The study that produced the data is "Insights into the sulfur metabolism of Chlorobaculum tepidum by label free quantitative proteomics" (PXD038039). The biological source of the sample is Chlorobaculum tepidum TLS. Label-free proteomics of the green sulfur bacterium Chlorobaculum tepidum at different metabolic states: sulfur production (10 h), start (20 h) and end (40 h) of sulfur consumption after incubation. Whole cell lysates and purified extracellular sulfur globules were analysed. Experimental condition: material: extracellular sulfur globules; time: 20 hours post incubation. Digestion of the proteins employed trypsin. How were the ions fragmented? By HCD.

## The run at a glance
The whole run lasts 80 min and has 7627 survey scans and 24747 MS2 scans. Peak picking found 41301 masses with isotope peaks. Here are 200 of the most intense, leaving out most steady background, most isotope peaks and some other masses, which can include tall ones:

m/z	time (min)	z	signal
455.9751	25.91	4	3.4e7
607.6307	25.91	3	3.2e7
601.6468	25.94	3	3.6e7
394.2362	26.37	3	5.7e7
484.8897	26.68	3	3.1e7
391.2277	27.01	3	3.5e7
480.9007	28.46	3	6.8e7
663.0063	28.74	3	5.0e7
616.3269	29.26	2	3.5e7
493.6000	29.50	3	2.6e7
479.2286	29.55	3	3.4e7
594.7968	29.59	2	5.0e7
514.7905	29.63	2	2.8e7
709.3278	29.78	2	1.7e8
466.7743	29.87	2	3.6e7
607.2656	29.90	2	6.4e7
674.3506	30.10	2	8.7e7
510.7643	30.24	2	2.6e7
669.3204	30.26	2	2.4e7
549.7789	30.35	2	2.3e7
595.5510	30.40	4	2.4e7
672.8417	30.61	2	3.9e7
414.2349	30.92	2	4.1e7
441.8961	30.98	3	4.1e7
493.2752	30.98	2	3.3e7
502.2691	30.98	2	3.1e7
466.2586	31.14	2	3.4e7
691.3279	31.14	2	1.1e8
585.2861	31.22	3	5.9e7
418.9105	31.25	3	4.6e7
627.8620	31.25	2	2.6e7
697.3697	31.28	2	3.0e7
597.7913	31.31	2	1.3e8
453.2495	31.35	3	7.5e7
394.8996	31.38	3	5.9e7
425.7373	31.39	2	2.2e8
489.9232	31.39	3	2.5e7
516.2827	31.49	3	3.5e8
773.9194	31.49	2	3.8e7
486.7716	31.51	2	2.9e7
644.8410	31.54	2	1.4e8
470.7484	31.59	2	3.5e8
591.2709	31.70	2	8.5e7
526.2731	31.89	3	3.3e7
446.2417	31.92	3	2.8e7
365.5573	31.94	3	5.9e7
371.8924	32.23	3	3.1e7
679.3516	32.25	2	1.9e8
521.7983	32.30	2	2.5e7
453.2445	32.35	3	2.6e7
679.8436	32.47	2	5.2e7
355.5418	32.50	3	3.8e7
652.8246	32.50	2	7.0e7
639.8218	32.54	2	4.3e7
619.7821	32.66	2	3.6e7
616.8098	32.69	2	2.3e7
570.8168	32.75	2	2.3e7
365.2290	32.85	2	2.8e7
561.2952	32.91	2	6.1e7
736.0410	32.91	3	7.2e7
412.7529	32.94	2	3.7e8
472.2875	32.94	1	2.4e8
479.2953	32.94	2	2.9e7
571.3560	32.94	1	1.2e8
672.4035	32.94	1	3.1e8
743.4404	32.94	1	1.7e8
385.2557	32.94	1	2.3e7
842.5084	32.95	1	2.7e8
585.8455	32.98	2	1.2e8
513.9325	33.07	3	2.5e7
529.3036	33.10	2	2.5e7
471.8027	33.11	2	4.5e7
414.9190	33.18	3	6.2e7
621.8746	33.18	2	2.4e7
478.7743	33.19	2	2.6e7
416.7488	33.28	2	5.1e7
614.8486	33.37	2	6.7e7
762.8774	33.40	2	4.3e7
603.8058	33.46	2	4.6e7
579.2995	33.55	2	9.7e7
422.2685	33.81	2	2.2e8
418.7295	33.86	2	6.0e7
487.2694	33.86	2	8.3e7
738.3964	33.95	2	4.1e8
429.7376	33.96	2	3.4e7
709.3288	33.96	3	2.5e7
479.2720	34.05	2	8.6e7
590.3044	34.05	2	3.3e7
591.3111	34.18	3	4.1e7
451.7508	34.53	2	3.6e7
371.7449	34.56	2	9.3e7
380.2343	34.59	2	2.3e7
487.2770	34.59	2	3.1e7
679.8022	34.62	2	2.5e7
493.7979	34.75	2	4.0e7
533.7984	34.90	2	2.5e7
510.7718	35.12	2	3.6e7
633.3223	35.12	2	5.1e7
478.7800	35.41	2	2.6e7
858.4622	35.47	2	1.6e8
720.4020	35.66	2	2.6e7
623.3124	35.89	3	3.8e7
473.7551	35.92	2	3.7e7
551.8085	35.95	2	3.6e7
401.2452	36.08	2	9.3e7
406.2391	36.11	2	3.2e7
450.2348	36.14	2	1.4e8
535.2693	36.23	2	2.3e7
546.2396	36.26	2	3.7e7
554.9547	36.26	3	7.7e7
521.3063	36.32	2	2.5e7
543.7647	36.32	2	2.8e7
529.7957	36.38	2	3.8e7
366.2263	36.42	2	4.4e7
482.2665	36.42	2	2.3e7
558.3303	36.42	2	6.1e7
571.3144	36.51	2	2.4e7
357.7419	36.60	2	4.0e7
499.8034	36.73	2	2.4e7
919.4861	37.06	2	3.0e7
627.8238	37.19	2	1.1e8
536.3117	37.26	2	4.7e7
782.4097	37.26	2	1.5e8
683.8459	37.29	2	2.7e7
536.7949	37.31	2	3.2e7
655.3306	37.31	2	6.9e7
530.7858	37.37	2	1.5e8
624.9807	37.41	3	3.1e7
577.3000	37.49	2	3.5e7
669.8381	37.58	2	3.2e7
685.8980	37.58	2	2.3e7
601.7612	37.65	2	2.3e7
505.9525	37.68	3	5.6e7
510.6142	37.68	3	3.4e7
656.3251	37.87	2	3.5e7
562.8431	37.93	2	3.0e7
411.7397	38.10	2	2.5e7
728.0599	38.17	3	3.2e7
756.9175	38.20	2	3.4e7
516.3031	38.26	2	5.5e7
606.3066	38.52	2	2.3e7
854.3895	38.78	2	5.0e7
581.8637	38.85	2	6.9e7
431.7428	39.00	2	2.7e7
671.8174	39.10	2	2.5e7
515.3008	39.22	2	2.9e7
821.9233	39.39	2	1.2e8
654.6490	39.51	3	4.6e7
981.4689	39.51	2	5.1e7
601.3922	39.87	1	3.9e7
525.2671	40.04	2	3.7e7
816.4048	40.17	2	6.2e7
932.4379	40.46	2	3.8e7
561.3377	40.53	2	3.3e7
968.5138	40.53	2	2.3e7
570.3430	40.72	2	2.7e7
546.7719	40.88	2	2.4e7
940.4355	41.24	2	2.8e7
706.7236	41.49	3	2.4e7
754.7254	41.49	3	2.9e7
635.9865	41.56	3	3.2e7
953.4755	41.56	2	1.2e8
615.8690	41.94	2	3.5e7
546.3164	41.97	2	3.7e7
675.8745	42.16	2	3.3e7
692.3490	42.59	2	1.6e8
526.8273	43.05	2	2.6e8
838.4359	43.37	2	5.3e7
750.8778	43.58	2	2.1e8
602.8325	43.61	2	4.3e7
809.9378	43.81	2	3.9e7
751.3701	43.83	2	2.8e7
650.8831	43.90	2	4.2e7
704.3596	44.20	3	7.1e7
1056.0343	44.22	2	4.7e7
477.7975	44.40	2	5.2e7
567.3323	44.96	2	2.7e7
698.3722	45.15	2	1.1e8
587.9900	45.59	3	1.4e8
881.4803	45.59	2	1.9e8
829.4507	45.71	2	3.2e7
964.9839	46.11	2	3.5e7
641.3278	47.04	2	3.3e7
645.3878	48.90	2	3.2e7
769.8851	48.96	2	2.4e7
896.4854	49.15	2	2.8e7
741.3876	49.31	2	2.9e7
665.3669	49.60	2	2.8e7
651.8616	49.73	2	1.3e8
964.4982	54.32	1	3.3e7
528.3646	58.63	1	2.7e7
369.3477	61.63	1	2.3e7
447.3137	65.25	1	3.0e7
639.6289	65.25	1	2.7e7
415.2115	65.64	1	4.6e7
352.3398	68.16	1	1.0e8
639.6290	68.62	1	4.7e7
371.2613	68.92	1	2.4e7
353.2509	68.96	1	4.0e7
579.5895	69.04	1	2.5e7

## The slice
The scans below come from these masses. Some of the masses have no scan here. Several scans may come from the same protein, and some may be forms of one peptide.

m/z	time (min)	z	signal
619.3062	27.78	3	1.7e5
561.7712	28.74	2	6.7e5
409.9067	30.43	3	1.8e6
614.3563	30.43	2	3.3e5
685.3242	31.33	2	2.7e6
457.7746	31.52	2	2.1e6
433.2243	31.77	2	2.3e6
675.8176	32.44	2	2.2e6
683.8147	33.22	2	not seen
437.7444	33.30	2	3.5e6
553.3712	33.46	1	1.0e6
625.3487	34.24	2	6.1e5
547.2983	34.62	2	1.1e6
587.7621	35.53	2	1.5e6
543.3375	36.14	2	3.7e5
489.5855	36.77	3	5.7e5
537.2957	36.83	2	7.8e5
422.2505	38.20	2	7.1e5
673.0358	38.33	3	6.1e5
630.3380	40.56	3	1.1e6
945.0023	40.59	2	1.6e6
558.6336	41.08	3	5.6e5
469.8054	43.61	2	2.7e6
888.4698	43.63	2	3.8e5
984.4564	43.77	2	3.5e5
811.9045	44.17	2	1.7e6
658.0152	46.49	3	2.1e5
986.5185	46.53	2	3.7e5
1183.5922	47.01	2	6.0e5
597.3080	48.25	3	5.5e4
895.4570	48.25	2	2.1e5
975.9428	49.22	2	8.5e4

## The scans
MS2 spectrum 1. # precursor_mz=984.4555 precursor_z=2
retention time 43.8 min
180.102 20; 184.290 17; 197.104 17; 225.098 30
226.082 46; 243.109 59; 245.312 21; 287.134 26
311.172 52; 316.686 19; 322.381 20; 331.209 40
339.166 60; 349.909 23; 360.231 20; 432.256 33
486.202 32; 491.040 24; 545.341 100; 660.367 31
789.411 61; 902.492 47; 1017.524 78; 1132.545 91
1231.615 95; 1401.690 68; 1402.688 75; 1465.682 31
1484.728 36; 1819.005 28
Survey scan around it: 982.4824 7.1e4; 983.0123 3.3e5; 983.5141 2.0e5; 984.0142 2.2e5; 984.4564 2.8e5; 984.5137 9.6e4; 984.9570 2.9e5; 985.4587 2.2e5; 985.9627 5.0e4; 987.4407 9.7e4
Match: QNIM(ox)SM(ox)VDDIEDLTGVR
Match confidence: 99%
Fragment matches:
225.098: b2-H2O
226.082: b2-NH3
243.109: b2
331.209: y3
339.166: b3-NH3
432.256: y4
486.202: b4-NH3
545.341: y5
660.367: y6
789.411: y7
902.492: y8
1017.524: y9
1132.545: y10
1231.615: y11
1401.690: y13-CH4SO
1402.688: y13-CH4SO M+1
1465.682: y13

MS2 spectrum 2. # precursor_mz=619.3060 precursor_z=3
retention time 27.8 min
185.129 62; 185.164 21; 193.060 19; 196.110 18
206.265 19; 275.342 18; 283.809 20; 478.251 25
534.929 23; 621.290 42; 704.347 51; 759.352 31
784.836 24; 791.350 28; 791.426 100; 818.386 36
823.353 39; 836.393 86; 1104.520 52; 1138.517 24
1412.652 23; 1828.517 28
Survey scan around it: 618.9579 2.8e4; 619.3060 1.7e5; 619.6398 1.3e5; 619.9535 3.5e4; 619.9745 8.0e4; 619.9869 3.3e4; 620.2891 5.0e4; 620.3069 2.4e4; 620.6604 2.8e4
Match: AILTESHGTQNPETETK
Match confidence: 90%
Fragment matches:
185.129: b2
478.251: y4
621.290: y11 2+
704.347: y6
818.386: y7
836.393: y15 2+
1104.520: y10

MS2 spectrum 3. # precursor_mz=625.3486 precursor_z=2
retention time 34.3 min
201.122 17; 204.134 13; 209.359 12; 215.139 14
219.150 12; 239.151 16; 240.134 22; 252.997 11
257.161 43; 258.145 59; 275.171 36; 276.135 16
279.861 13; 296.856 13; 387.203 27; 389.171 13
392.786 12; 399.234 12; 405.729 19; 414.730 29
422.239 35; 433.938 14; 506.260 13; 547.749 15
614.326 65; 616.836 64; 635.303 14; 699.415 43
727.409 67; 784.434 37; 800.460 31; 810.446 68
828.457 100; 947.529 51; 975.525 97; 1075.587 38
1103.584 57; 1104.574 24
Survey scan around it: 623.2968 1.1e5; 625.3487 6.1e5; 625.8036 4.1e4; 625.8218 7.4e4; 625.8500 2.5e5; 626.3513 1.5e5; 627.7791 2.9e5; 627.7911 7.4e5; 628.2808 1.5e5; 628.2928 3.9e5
Match: RLETNLTFQK
Match confidence: 99%
Fragment matches:
215.139: internal LT
257.161: y2-H2O
258.145: y2-NH3
275.171: y2
276.135: internal FQ
399.234: b3
405.729: b7-H2O 2+
414.730: b7 2+
422.239: y3
506.260: y4-NH3
614.326: b5
616.836: prec-NH3 2+
699.415: a6
727.409: b6
800.460: a7
810.446: b7-H2O
828.457: b7
947.529: a8
975.525: b8
1075.587: y9-H2O
1103.584: b9

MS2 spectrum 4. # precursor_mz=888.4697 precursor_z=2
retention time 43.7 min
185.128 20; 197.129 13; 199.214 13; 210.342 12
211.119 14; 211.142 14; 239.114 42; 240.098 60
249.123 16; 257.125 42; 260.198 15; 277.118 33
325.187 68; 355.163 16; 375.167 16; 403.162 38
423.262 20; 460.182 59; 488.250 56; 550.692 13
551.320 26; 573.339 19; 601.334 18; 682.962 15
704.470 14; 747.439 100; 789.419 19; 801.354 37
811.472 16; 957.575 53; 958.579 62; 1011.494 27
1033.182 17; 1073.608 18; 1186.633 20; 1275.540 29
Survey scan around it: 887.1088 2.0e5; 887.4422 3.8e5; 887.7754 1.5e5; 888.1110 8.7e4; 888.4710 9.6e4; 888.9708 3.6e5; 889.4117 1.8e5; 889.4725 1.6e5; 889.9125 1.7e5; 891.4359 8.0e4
Match: QQYGLNDPLPVQYIK
Match confidence: 99%
Fragment matches:
197.129: internal PV
211.142: internal PL
239.114: b2-H2O
240.098: b2-NH3
257.125: b2
260.198: y2
325.187: internal PVQ
403.162: b3-NH3
423.262: y3
460.182: b4-NH3
488.250: internal PVQY
551.320: y4
601.334: internal PVQYI
747.439: y6
801.354: b7-H2O
957.575: y8
958.579: y8 M+1
1011.494: b9-H2O
1186.633: y10

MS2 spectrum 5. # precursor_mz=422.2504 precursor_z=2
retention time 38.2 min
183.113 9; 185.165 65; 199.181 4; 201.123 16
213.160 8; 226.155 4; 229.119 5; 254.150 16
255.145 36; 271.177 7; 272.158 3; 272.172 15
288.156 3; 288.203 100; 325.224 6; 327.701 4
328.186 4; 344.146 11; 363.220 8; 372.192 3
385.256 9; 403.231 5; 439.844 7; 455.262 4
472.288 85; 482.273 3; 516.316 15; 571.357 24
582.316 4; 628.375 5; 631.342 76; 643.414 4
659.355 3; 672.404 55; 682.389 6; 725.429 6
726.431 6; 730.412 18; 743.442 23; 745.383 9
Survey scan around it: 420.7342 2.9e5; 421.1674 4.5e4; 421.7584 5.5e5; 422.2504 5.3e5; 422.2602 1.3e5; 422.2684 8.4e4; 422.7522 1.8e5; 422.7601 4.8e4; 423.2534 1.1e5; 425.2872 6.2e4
Match: LVDIDLR
Match confidence: 99%
Fragment matches:
185.165: a2
201.123: internal DI-CO
213.160: b2
229.119: internal DI
271.177: y2-NH3
288.203: y2
328.186: b3
344.146: internal DID
403.231: y3
516.316: y4
631.342: y5
730.412: y6

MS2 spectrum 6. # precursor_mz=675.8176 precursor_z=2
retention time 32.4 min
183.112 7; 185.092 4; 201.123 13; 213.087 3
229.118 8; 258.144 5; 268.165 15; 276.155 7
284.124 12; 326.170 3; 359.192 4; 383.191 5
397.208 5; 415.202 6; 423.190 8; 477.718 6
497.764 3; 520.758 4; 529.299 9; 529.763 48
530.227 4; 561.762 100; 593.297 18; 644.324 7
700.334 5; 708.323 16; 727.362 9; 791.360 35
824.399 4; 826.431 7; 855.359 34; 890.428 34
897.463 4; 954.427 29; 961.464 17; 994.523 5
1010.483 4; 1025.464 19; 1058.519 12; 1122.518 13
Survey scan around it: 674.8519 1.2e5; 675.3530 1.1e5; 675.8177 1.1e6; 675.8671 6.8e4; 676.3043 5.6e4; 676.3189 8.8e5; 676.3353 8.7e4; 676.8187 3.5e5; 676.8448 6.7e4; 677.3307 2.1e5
Match: LDPAVM(ox)DGLM(ox)EK
Match confidence: 99%
Fragment matches:
185.092: internal DP-CO
201.123: a2
213.087: internal DP
229.118: b2
258.144: y2-H2O
268.165: internal PAV
276.155: y2
284.124: internal DPA
326.170: b3
359.192: y3-CH4SO
383.191: internal DPAV
397.208: b4
415.202: internal PAVM(ox)
423.190: y3
477.718: y8 2+
529.299: y5-CH4SO
529.763: y10-CH4SO 2+
530.227: internal PAVM(ox)D
561.762: y10 2+
593.297: y5
644.324: y6-CH4SO
708.323: y6
791.360: y7-CH4SO
855.359: y7
890.428: y8-CH4SO
954.427: y8
961.464: y9-CH4SO
1025.464: y9
1058.519: y10-CH4SO
1122.518: y10

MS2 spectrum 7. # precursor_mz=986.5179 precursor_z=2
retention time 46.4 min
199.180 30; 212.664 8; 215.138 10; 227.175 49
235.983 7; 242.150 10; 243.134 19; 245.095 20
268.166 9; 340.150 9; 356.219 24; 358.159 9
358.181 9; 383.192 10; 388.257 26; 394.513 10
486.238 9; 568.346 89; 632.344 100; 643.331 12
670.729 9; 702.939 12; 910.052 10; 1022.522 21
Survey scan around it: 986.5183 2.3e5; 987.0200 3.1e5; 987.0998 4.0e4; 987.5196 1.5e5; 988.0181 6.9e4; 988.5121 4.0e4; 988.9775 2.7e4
Match: ILELDTALQDEVPM(ox)LQK
Match confidence: 90%
Fragment matches:
199.180: a2
215.138: internal LE-CO
227.175: b2
242.150: internal LQ
243.134: internal LE
245.095: internal PM(ox)
340.150: internal ELD-H2O
356.219: b3
358.159: internal ELD
358.181: internal PM(ox)L
388.257: y3
486.238: internal PM(ox)LQ
568.346: y5-CH4SO
632.344: y5

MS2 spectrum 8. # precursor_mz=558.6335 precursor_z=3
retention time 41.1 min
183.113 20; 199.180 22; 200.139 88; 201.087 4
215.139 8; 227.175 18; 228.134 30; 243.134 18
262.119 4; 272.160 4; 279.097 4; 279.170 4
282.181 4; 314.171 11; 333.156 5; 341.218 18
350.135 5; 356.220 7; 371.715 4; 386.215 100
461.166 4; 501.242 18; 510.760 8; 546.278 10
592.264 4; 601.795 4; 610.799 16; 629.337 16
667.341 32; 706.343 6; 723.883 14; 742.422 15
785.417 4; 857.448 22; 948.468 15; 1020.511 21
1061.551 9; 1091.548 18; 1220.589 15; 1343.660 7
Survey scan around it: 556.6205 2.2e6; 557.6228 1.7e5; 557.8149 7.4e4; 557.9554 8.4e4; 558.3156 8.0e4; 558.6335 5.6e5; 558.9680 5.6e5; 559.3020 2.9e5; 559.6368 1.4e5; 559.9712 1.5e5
Match: NLILEAYDLKDPNR
Match confidence: 99%
Fragment matches:
199.180: internal LI-CO
200.139: a2
201.087: internal EA
215.139: internal LE-CO
227.175: internal LI
228.134: b2
243.134: internal LE
279.097: internal YD
314.171: internal LEA
341.218: b3
350.135: internal AYD
356.220: internal ILE
371.715: y6 2+
386.215: y3
501.242: y4
510.760: y8 2+
546.278: y9 2+
601.795: y10-H2O 2+
610.799: y10 2+
629.337: y5
667.341: y11 2+
723.883: y12 2+
742.422: y6
857.448: y7
1020.511: y8
1091.548: y9
1220.589: y10

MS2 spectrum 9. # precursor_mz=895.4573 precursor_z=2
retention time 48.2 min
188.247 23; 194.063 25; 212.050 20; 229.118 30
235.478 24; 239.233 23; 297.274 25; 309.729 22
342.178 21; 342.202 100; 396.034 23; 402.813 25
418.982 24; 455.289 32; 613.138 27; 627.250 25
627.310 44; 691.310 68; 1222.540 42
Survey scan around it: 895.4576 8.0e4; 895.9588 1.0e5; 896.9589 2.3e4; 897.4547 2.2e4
Match: IDLLLADVVM(ox)PEM(ox)NGK
Match confidence: 90%
Fragment matches:
229.118: b2
342.202: b3
455.289: b4
627.310: y6-CH4SO
691.310: y6
1222.540: y11

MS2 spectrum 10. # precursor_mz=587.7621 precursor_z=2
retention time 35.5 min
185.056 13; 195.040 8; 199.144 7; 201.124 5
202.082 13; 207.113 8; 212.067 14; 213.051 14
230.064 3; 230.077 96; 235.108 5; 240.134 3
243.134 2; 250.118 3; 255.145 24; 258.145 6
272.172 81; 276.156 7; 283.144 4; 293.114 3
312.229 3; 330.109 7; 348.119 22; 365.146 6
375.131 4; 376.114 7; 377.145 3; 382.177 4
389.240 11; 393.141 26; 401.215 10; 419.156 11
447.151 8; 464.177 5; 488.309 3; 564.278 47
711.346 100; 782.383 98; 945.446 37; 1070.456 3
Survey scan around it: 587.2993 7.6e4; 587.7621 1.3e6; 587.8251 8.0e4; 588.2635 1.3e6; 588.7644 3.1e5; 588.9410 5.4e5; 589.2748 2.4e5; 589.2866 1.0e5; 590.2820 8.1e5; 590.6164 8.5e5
Match: DNYAFYEPR
Match confidence: 99%
Fragment matches:
202.082: a2
207.113: internal YA-CO
212.067: b2-H2O
213.051: b2-NH3
230.077: b2
235.108: internal YA
255.145: y2-NH3
272.172: y2
293.114: internal YE
365.146: a3
375.131: b3-H2O
376.114: b3-NH3
382.177: internal YAF
393.141: b3
401.215: y3
447.151: b4-NH3
464.177: b4
564.278: y4
711.346: y5
782.383: y6
945.446: y7

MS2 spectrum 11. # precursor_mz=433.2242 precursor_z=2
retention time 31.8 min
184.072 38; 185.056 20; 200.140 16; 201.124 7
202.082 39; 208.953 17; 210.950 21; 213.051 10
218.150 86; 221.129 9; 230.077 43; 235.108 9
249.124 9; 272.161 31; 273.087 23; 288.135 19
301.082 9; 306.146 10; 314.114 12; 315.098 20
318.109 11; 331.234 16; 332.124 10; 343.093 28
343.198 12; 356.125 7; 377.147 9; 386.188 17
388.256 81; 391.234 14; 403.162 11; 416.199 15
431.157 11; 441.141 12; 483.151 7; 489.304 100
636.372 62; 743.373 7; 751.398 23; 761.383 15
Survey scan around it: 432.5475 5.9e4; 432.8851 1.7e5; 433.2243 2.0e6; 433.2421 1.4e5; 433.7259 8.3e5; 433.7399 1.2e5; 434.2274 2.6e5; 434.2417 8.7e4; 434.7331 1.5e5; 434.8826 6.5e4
Match: NDFTGLAK
Match confidence: 99%
Fragment matches:
200.140: y2-H2O
201.124: y2-NH3
202.082: a2
213.051: b2-NH3
218.150: y2
221.129: internal FT-CO
230.077: b2
249.124: internal FT
272.161: internal TGL
288.135: internal FTG-H2O
306.146: internal FTG
331.234: y3
343.198: internal TGLA
377.147: b3
388.256: y4
489.304: y5
636.372: y6
751.398: y7

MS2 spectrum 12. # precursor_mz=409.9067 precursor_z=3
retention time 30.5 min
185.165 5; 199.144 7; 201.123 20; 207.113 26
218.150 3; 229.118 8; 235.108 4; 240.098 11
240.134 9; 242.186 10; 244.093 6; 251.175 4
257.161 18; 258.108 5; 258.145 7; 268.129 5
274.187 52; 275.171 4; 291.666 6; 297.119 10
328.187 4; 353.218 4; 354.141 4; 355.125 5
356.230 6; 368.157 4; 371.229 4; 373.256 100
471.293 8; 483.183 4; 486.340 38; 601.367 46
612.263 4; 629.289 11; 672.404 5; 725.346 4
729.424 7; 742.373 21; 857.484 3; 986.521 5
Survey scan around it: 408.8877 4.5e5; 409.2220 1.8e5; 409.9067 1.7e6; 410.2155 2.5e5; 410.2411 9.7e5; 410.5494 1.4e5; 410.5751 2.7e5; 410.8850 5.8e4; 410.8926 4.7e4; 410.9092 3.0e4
Match: LKEQGADIVVR
Match confidence: 99%
Fragment matches:
199.144: internal VV
201.123: internal DI-CO
229.118: internal DI
240.098: internal EQ-H2O
240.134: internal KE-H2O
242.186: b2
244.093: internal GAD
257.161: y2-NH3
258.108: internal EQ
258.145: internal KE
274.187: y2
328.187: internal DIV
353.218: b3-H2O
356.230: y3-NH3
371.229: b3
373.256: y3
486.340: y4
601.367: y5
672.404: y6
725.346: b7-NH3
729.424: y7
742.373: b7
857.484: y8
986.521: y9

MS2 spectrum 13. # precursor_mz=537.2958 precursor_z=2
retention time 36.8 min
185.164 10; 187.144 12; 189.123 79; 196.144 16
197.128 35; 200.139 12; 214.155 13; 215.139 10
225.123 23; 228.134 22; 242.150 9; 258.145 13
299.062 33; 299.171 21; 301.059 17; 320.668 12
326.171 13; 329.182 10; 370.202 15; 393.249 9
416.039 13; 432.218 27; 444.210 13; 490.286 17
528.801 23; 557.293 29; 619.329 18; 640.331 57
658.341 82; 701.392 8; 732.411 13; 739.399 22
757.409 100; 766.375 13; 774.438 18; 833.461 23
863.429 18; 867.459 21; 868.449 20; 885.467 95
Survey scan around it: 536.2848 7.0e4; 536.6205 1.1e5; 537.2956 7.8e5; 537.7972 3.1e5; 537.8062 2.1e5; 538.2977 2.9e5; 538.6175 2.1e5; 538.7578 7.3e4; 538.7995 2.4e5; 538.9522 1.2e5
Match: KGEELTVQLG
Match confidence: 99%
Fragment matches:
187.144: internal LT-CO
189.123: y2
197.128: internal LT-H2O
200.139: internal VQ-CO
214.155: internal QL-CO
215.139: internal LT
228.134: internal VQ
242.150: internal QL
299.171: y3-H2O
320.668: b6-H2O 2+
329.182: internal TVQ
370.202: b7-H2O 2+
444.210: b4
557.293: b5
640.331: b6-H2O
658.341: b6
739.399: b7-H2O
757.409: b7
867.459: b8-H2O
868.449: b8-NH3
885.467: b8

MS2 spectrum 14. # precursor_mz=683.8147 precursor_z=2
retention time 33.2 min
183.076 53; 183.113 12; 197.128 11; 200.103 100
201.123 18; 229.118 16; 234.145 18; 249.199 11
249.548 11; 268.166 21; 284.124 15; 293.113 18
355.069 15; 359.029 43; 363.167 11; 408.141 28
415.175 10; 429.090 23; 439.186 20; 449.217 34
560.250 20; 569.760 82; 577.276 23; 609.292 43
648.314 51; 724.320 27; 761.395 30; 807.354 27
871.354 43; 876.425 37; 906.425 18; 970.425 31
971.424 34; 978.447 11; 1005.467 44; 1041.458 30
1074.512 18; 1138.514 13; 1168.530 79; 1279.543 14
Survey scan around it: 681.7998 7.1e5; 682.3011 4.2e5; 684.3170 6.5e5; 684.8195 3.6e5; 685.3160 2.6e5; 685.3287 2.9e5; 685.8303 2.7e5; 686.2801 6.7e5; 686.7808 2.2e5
Against scan 6, the neutral mass is about 15.99 Da heavier. The peaks in common include that scan's b2. Moved by the same mass: that scan's y3 to 439.186, y5 to 609.292, y6 to 724.320, y7 to 871.354, y8 to 970.425.
Match: LDPAVM(ox)DGLM(diox)EK
Match confidence: 90%
Fragment matches:
201.123: a2
229.118: b2
268.166: internal PAV
284.124: internal DPA
439.186: y3
569.760: y10 2+
609.292: y5
724.320: y6
807.354: y7-CH4SO
871.354: y7
906.425: y8-CH4SO
970.425: y8
971.424: y8 M+1
1041.458: y9
1074.512: y10-CH4SO
1138.514: y10

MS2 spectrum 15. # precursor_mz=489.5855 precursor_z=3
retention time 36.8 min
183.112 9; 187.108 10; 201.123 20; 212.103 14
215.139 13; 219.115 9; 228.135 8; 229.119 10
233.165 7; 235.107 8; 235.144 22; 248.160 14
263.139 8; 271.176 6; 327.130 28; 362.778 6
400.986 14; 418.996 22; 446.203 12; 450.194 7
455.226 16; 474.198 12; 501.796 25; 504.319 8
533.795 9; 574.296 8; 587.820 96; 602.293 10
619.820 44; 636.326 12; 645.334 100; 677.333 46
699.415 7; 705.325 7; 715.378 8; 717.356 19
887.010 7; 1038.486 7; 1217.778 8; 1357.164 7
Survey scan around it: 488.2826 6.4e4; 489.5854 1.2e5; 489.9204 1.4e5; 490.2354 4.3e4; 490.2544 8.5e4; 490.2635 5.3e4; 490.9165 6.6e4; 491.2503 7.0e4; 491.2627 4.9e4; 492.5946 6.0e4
Match: IDGDRFTQM(ox)VIR
Match confidence: 90%
Fragment matches:
201.123: a2
229.119: b2
271.176: y2-NH3
501.796: y8-CH4SO 2+
533.795: y8 2+
587.820: y10-CH4SO 2+
619.820: y10 2+
645.334: y5-NH3
677.333: y11 2+
699.415: y6-CH4SO

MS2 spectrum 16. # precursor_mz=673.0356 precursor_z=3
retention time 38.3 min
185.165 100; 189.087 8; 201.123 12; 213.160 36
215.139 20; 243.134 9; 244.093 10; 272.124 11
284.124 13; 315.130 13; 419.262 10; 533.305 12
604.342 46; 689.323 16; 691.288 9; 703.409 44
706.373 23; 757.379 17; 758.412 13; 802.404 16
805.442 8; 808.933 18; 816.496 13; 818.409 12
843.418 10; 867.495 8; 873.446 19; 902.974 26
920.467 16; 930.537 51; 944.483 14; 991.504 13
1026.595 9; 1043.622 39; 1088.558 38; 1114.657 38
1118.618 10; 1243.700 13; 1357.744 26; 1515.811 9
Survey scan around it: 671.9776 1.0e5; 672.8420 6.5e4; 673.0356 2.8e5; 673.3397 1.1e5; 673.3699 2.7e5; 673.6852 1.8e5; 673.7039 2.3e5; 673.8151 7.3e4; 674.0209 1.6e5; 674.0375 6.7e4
Match: VLSTTSANEAINIVANSGKK
Match confidence: 99%
Fragment matches:
185.165: a2
189.087: internal ST
201.123: internal LS
213.160: b2
244.093: internal NE
315.130: internal ANE
419.262: y4
533.305: y5
604.342: y6
703.409: y7
757.379: b8-NH3
758.412: y15 2+
808.933: y16 2+
816.496: y8
902.974: y18 2+
930.537: y9
1026.595: y10-NH3
1043.622: y10
1114.657: y11
1243.700: y12
1357.744: y13
1515.811: y15
Apparently also in the isolation window: IDGM(ox)KGSLIPADVTVTETR (3+, m/z 673.69): y6 706.373, y7 805.442, b8 818.409, y8 920.467, y9 991.504, y10 1088.558

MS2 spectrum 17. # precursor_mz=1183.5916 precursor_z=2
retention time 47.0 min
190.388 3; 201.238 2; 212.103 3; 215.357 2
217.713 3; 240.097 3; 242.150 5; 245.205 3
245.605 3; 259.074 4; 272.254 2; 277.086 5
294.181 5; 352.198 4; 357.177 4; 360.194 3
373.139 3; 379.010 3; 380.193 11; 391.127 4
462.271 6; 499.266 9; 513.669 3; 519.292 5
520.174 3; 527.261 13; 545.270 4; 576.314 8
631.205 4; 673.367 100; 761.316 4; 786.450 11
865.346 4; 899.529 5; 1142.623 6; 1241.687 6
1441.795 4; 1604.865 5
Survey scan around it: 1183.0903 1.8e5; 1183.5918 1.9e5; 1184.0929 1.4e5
Match: unassigned

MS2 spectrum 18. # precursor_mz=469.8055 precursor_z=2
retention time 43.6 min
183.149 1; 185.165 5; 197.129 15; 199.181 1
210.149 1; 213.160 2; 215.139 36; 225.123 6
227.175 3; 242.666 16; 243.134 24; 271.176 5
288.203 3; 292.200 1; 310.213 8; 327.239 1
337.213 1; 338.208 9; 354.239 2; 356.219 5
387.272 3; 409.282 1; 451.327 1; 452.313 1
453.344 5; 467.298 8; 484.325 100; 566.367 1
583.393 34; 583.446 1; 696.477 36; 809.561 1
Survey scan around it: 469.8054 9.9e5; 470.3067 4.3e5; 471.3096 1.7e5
Match: ELIVPVIR
Match confidence: 99%
Fragment matches:
185.165: internal IV-CO
197.129: internal VP
199.181: internal LI-CO
213.160: internal IV
215.139: a2
225.123: b2-H2O
227.175: internal LI
242.666: y4 2+
243.134: b2
271.176: y2-NH3
288.203: y2
292.200: y5 2+
310.213: internal IVP
338.208: b3-H2O
356.219: b3
387.272: y3
409.282: internal IVPV
467.298: y4-NH3
484.325: y4
566.367: y5-NH3
583.393: y5
696.477: y6
809.561: y7

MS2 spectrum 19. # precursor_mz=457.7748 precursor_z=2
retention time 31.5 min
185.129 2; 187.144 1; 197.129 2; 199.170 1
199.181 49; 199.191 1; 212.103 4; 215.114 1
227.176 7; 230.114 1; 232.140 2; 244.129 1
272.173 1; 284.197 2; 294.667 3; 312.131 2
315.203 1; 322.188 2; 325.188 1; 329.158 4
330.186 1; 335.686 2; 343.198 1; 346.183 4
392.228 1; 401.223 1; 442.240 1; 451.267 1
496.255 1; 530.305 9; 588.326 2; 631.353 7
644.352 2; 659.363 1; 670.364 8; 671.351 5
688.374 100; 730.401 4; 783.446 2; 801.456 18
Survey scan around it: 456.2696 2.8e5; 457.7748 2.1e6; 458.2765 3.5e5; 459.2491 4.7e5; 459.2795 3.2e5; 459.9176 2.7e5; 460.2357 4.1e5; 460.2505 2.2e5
Match: IIGTALNGR
Match confidence: 99%
Fragment matches:
185.129: internal AL
199.181: a2
212.103: internal GTA-H2O
215.114: y2-NH3
227.176: b2
230.114: internal GTA
232.140: y2
284.197: b3
329.158: y3-NH3
335.686: y7-H2O 2+
343.198: internal IGTA
346.183: y3
392.228: y8-H2O 2+
442.240: y4-NH3
530.305: y5
631.353: y6
670.364: y7-H2O
671.351: y7-NH3
688.374: y7
783.446: y8-H2O
801.456: y8

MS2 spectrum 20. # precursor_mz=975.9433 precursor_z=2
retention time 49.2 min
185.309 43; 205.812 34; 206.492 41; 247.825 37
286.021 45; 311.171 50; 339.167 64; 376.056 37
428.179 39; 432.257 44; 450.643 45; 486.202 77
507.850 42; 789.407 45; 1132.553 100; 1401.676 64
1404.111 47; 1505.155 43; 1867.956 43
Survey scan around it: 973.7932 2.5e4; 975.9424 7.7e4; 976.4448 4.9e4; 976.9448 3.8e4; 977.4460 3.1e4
Against scan 1, the neutral mass is about 17.02 Da lighter. The peaks in common include scan 1's y4, y7 and y10.
Match: (pyro)-QNIM(ox)SM(ox)VDDIEDLTGVR
Match confidence: 90%
Fragment matches:
311.171: a3
339.167: b3
432.257: y4
486.202: b4
789.407: y7
1132.553: y10

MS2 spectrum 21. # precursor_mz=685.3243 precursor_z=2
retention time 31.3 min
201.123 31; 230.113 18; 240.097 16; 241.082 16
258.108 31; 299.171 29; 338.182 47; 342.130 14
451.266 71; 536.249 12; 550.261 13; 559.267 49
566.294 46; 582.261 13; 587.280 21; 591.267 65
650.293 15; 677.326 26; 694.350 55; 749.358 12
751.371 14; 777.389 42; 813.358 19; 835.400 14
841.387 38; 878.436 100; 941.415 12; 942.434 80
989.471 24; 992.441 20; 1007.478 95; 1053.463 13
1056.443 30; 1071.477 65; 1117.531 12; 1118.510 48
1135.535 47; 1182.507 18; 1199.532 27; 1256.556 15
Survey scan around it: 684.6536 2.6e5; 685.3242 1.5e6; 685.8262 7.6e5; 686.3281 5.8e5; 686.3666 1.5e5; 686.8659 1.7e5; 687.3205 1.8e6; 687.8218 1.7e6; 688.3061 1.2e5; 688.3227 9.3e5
Match: ISLDQYNNM(ox)AGK
Match confidence: 90%
Fragment matches:
201.123: b2
536.249: y5
650.293: y6
749.358: y7-CH4SO
813.358: y7
941.415: y8
992.441: y9-CH4SO
1056.443: y9
1256.556: y11
Apparently also in the isolation window: GIQETM(ox)QDLYR (2+, m/z 685.32): b3 299.171, y2 338.182, y3 451.266, y4 566.294, y5 694.350, y6 841.387, y7 942.434, y8 1071.477, y9 1199.532

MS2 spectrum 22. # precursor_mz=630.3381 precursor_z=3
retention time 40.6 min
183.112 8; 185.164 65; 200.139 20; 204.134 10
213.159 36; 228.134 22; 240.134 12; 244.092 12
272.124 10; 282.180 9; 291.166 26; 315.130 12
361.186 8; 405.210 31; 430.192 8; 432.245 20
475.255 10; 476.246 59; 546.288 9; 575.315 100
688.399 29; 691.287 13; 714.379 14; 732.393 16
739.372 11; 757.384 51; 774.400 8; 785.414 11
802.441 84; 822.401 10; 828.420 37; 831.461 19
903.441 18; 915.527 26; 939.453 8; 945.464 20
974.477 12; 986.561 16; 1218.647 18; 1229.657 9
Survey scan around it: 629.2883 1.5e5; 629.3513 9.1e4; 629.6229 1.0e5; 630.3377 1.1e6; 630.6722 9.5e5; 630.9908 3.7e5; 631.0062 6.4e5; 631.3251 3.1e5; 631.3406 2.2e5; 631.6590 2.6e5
Compared with scan 16, this peptide measures about 128.09 Da lighter. Recurring here: scan 16's b2. Moved by the same mass: scan 16's y4 to 291.166 (y3 here), y5 to 405.210 (y4 here), y6 to 476.246 (y5 here), y7 to 575.315 (y6 here), y8 to 688.399 (y7 here).
Match: VLSTTSANEAINIVANSGK
Match confidence: 99%
Fragment matches:
185.164: a2
200.139: internal IN-CO
204.134: y2
213.159: b2
228.134: internal IN
244.092: internal NE
282.180: b3-H2O
291.166: y3
315.130: internal ANE
405.210: y4
476.246: y5
575.315: y6
688.399: y7
774.400: b8
785.414: y8-NH3
802.441: y8
903.441: b9
915.527: y9
974.477: b10
986.561: y10
1229.657: y12

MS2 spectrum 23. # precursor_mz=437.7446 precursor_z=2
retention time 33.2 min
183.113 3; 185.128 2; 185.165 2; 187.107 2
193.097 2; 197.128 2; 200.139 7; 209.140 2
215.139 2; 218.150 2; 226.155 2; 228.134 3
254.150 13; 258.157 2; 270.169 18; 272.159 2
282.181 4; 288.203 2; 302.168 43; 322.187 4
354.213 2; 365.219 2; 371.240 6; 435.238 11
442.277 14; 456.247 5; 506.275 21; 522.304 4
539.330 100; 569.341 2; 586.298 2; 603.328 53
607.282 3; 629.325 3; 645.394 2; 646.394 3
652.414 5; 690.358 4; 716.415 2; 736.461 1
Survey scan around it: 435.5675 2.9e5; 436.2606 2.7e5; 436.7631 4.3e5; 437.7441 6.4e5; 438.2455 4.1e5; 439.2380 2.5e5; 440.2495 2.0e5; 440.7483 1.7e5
Match: ASLPALM(ox)R
Match confidence: 90%
Close rivals: ASIPALM(ox)R (prob. 10%)
Fragment matches under the best match:
185.128: internal AL
254.150: b3-H2O
258.157: y2-CH4SO
270.169: y5-CH4SO 2+
272.159: b3
282.181: internal LPA
302.168: y5 2+
371.240: y3-CH4SO
435.238: y3
442.277: y4-CH4SO
506.275: y4
539.330: y5-CH4SO
586.298: y5-NH3
603.328: y5
652.414: y6-CH4SO
716.415: y6

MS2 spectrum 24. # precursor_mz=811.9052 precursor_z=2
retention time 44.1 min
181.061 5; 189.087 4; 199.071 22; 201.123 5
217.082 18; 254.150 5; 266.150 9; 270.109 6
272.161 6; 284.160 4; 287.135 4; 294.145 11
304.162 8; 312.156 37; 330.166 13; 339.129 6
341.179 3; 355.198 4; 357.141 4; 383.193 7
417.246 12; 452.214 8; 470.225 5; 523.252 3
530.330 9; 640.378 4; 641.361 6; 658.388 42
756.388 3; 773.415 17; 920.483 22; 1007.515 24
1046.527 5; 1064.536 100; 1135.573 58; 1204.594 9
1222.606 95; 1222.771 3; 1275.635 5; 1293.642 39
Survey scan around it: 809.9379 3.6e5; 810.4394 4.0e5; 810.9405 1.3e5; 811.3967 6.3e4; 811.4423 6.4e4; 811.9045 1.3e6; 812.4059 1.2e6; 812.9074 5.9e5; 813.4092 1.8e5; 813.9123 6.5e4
Match: ESLASAGSFDQLLER
Match confidence: 99%
Fragment matches:
189.087: a2
199.071: b2-H2O
201.123: internal SL
217.082: b2
254.150: internal SLA-H2O
272.161: internal SLA
287.135: y2-NH3
304.162: y2
312.156: b3-H2O
330.166: b3
383.193: b4-H2O
417.246: y3
470.225: b5-H2O
530.330: y4
640.378: y5-H2O
641.361: y5-NH3
658.388: y5
756.388: y6-NH3
773.415: y6
920.483: y7
1007.515: y8
1046.527: y9-H2O
1064.536: y9
1135.573: y10
1204.594: y11-H2O
1222.606: y11
1275.635: y12-H2O
1293.642: y12

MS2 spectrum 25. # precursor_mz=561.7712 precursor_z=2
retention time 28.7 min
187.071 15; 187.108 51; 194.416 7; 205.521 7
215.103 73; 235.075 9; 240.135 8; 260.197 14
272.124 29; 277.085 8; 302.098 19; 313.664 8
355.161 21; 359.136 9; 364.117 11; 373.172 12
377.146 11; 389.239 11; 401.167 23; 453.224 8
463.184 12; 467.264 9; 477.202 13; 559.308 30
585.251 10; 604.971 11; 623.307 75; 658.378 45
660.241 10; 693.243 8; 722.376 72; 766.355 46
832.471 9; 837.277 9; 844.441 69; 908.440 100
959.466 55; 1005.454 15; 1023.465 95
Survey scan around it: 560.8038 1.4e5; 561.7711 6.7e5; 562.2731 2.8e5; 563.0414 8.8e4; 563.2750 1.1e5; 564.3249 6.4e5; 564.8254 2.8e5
Match: VDGEVSM(ox)ELK
Match confidence: 99%
Fragment matches:
187.071: internal GE
187.108: a2
215.103: b2
235.075: internal SM(ox)
260.197: y2
272.124: b3
277.085: internal M(ox)E
302.098: internal DGE
364.117: internal SM(ox)E
373.172: a4
389.239: y3
401.167: b4
463.184: internal EVSM(ox)
477.202: internal SM(ox)EL
559.308: y5-CH4SO
623.307: y5
658.378: y6-CH4SO
722.376: y6
844.441: y8-CH4SO
908.440: y8
959.466: y9-CH4SO
1005.454: y9-H2O
1023.465: y9

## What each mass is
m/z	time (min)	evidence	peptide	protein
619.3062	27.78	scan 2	AILTESHGTQNPETETK	histidine kinase (Q8KF01)
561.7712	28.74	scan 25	VDGEVSM(ox)ELK	Hydrolase, haloacid dehalogenase-like family (Q8KCU5)
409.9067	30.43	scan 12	LKEQGADIVVR	Hydrolase, haloacid dehalogenase-like family (Q8KCU5)
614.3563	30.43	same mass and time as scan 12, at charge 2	LKEQGADIVVR	Hydrolase, haloacid dehalogenase-like family (Q8KCU5)
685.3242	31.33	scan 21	ISLDQYNNM(ox)AGK	PSP1 C-terminal domain-containing protein (Q8KDS6)
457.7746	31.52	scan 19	IIGTALNGR	Thioesterase domain-containing protein (Q8KAL6)
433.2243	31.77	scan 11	NDFTGLAK	dsrK
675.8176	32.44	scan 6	LDPAVM(ox)DGLM(ox)EK	Hydrolase, haloacid dehalogenase-like family (Q8KCU5)
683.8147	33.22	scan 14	LDPAVM(ox)DGLM(diox)EK	Hydrolase, haloacid dehalogenase-like family (Q8KCU5)
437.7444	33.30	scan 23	ASLPALM(ox)R	dsrK
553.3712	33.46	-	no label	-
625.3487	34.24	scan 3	RLETNLTFQK	Hydrolase, haloacid dehalogenase-like family (Q8KCU5)
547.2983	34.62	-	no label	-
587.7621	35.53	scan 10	DNYAFYEPR	Hydrolase, haloacid dehalogenase-like family (Q8KCU5)
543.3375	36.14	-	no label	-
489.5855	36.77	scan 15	IDGDRFTQM(ox)VIR	Hydrolase, haloacid dehalogenase-like family (Q8KCU5)
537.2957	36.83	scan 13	KGEELTVQLG	Hydrolase, haloacid dehalogenase-like family (Q8KCU5)
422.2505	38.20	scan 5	LVDIDLR	PSP1 C-terminal domain-containing protein (Q8KDS6)
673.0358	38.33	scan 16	VLSTTSANEAINIVANSGKK	histidine kinase (Q8KF01)
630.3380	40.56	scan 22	VLSTTSANEAINIVANSGK	histidine kinase (Q8KF01)
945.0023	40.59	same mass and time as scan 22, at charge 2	VLSTTSANEAINIVANSGK	histidine kinase (Q8KF01)
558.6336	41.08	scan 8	NLILEAYDLKDPNR	DUF4136 domain-containing protein (Q8KD97)
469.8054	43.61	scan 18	ELIVPVIR	histidine kinase (Q8KF01)
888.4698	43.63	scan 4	QQYGLNDPLPVQYIK	Peptide ABC transporter, permease protein (Q8KBZ9)
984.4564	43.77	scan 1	QNIM(ox)SM(ox)VDDIEDLTGVR	dsrK
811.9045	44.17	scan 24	ESLASAGSFDQLLER	Hydrolase, haloacid dehalogenase-like family (Q8KCU5)
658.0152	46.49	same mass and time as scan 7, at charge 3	ILELDTALQDEVPM(ox)LQK	histidine kinase (Q8KF01)
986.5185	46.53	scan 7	ILELDTALQDEVPM(ox)LQK	histidine kinase (Q8KF01)
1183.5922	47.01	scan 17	no label	-
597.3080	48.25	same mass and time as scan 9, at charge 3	IDLLLADVVM(ox)PEM(ox)NGK	histidine kinase (Q8KF01)
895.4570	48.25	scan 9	IDLLLADVVM(ox)PEM(ox)NGK	histidine kinase (Q8KF01)
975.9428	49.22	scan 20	(pyro)-QNIM(ox)SM(ox)VDDIEDLTGVR	dsrK

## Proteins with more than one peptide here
- Scans 1, 11, 20 and 23: 3 peptides of DsrK protein (dsrK, Q8KAC0). These scans cover residues 139-146, 232-248 and 497-504 of its 550 residues.
- Scans 2, 7, 9, 16, 18 and 22: 6 peptides of histidine kinase (CT0531, Q8KF01). These scans cover residues 258-265, 395-411, 603-638 and 693-709 of its 710 residues.
- Scans 3, 6, 10, 12, 13, 14, 15, 24 and 25: 8 peptides of Hydrolase, haloacid dehalogenase-like family (CT1315, Q8KCU5). These scans cover residues 159-168, 225-235, 532-546, 562-573, 786-797, 906-914, 1002-1011 and 1048-1057 of its 1057 residues.
- Scans 5 and 21: 2 peptides of PSP1 C-terminal domain-containing protein (CT0968, Q8KDS6). These scans cover residues 148-154 and 316-327 of its 333 residues.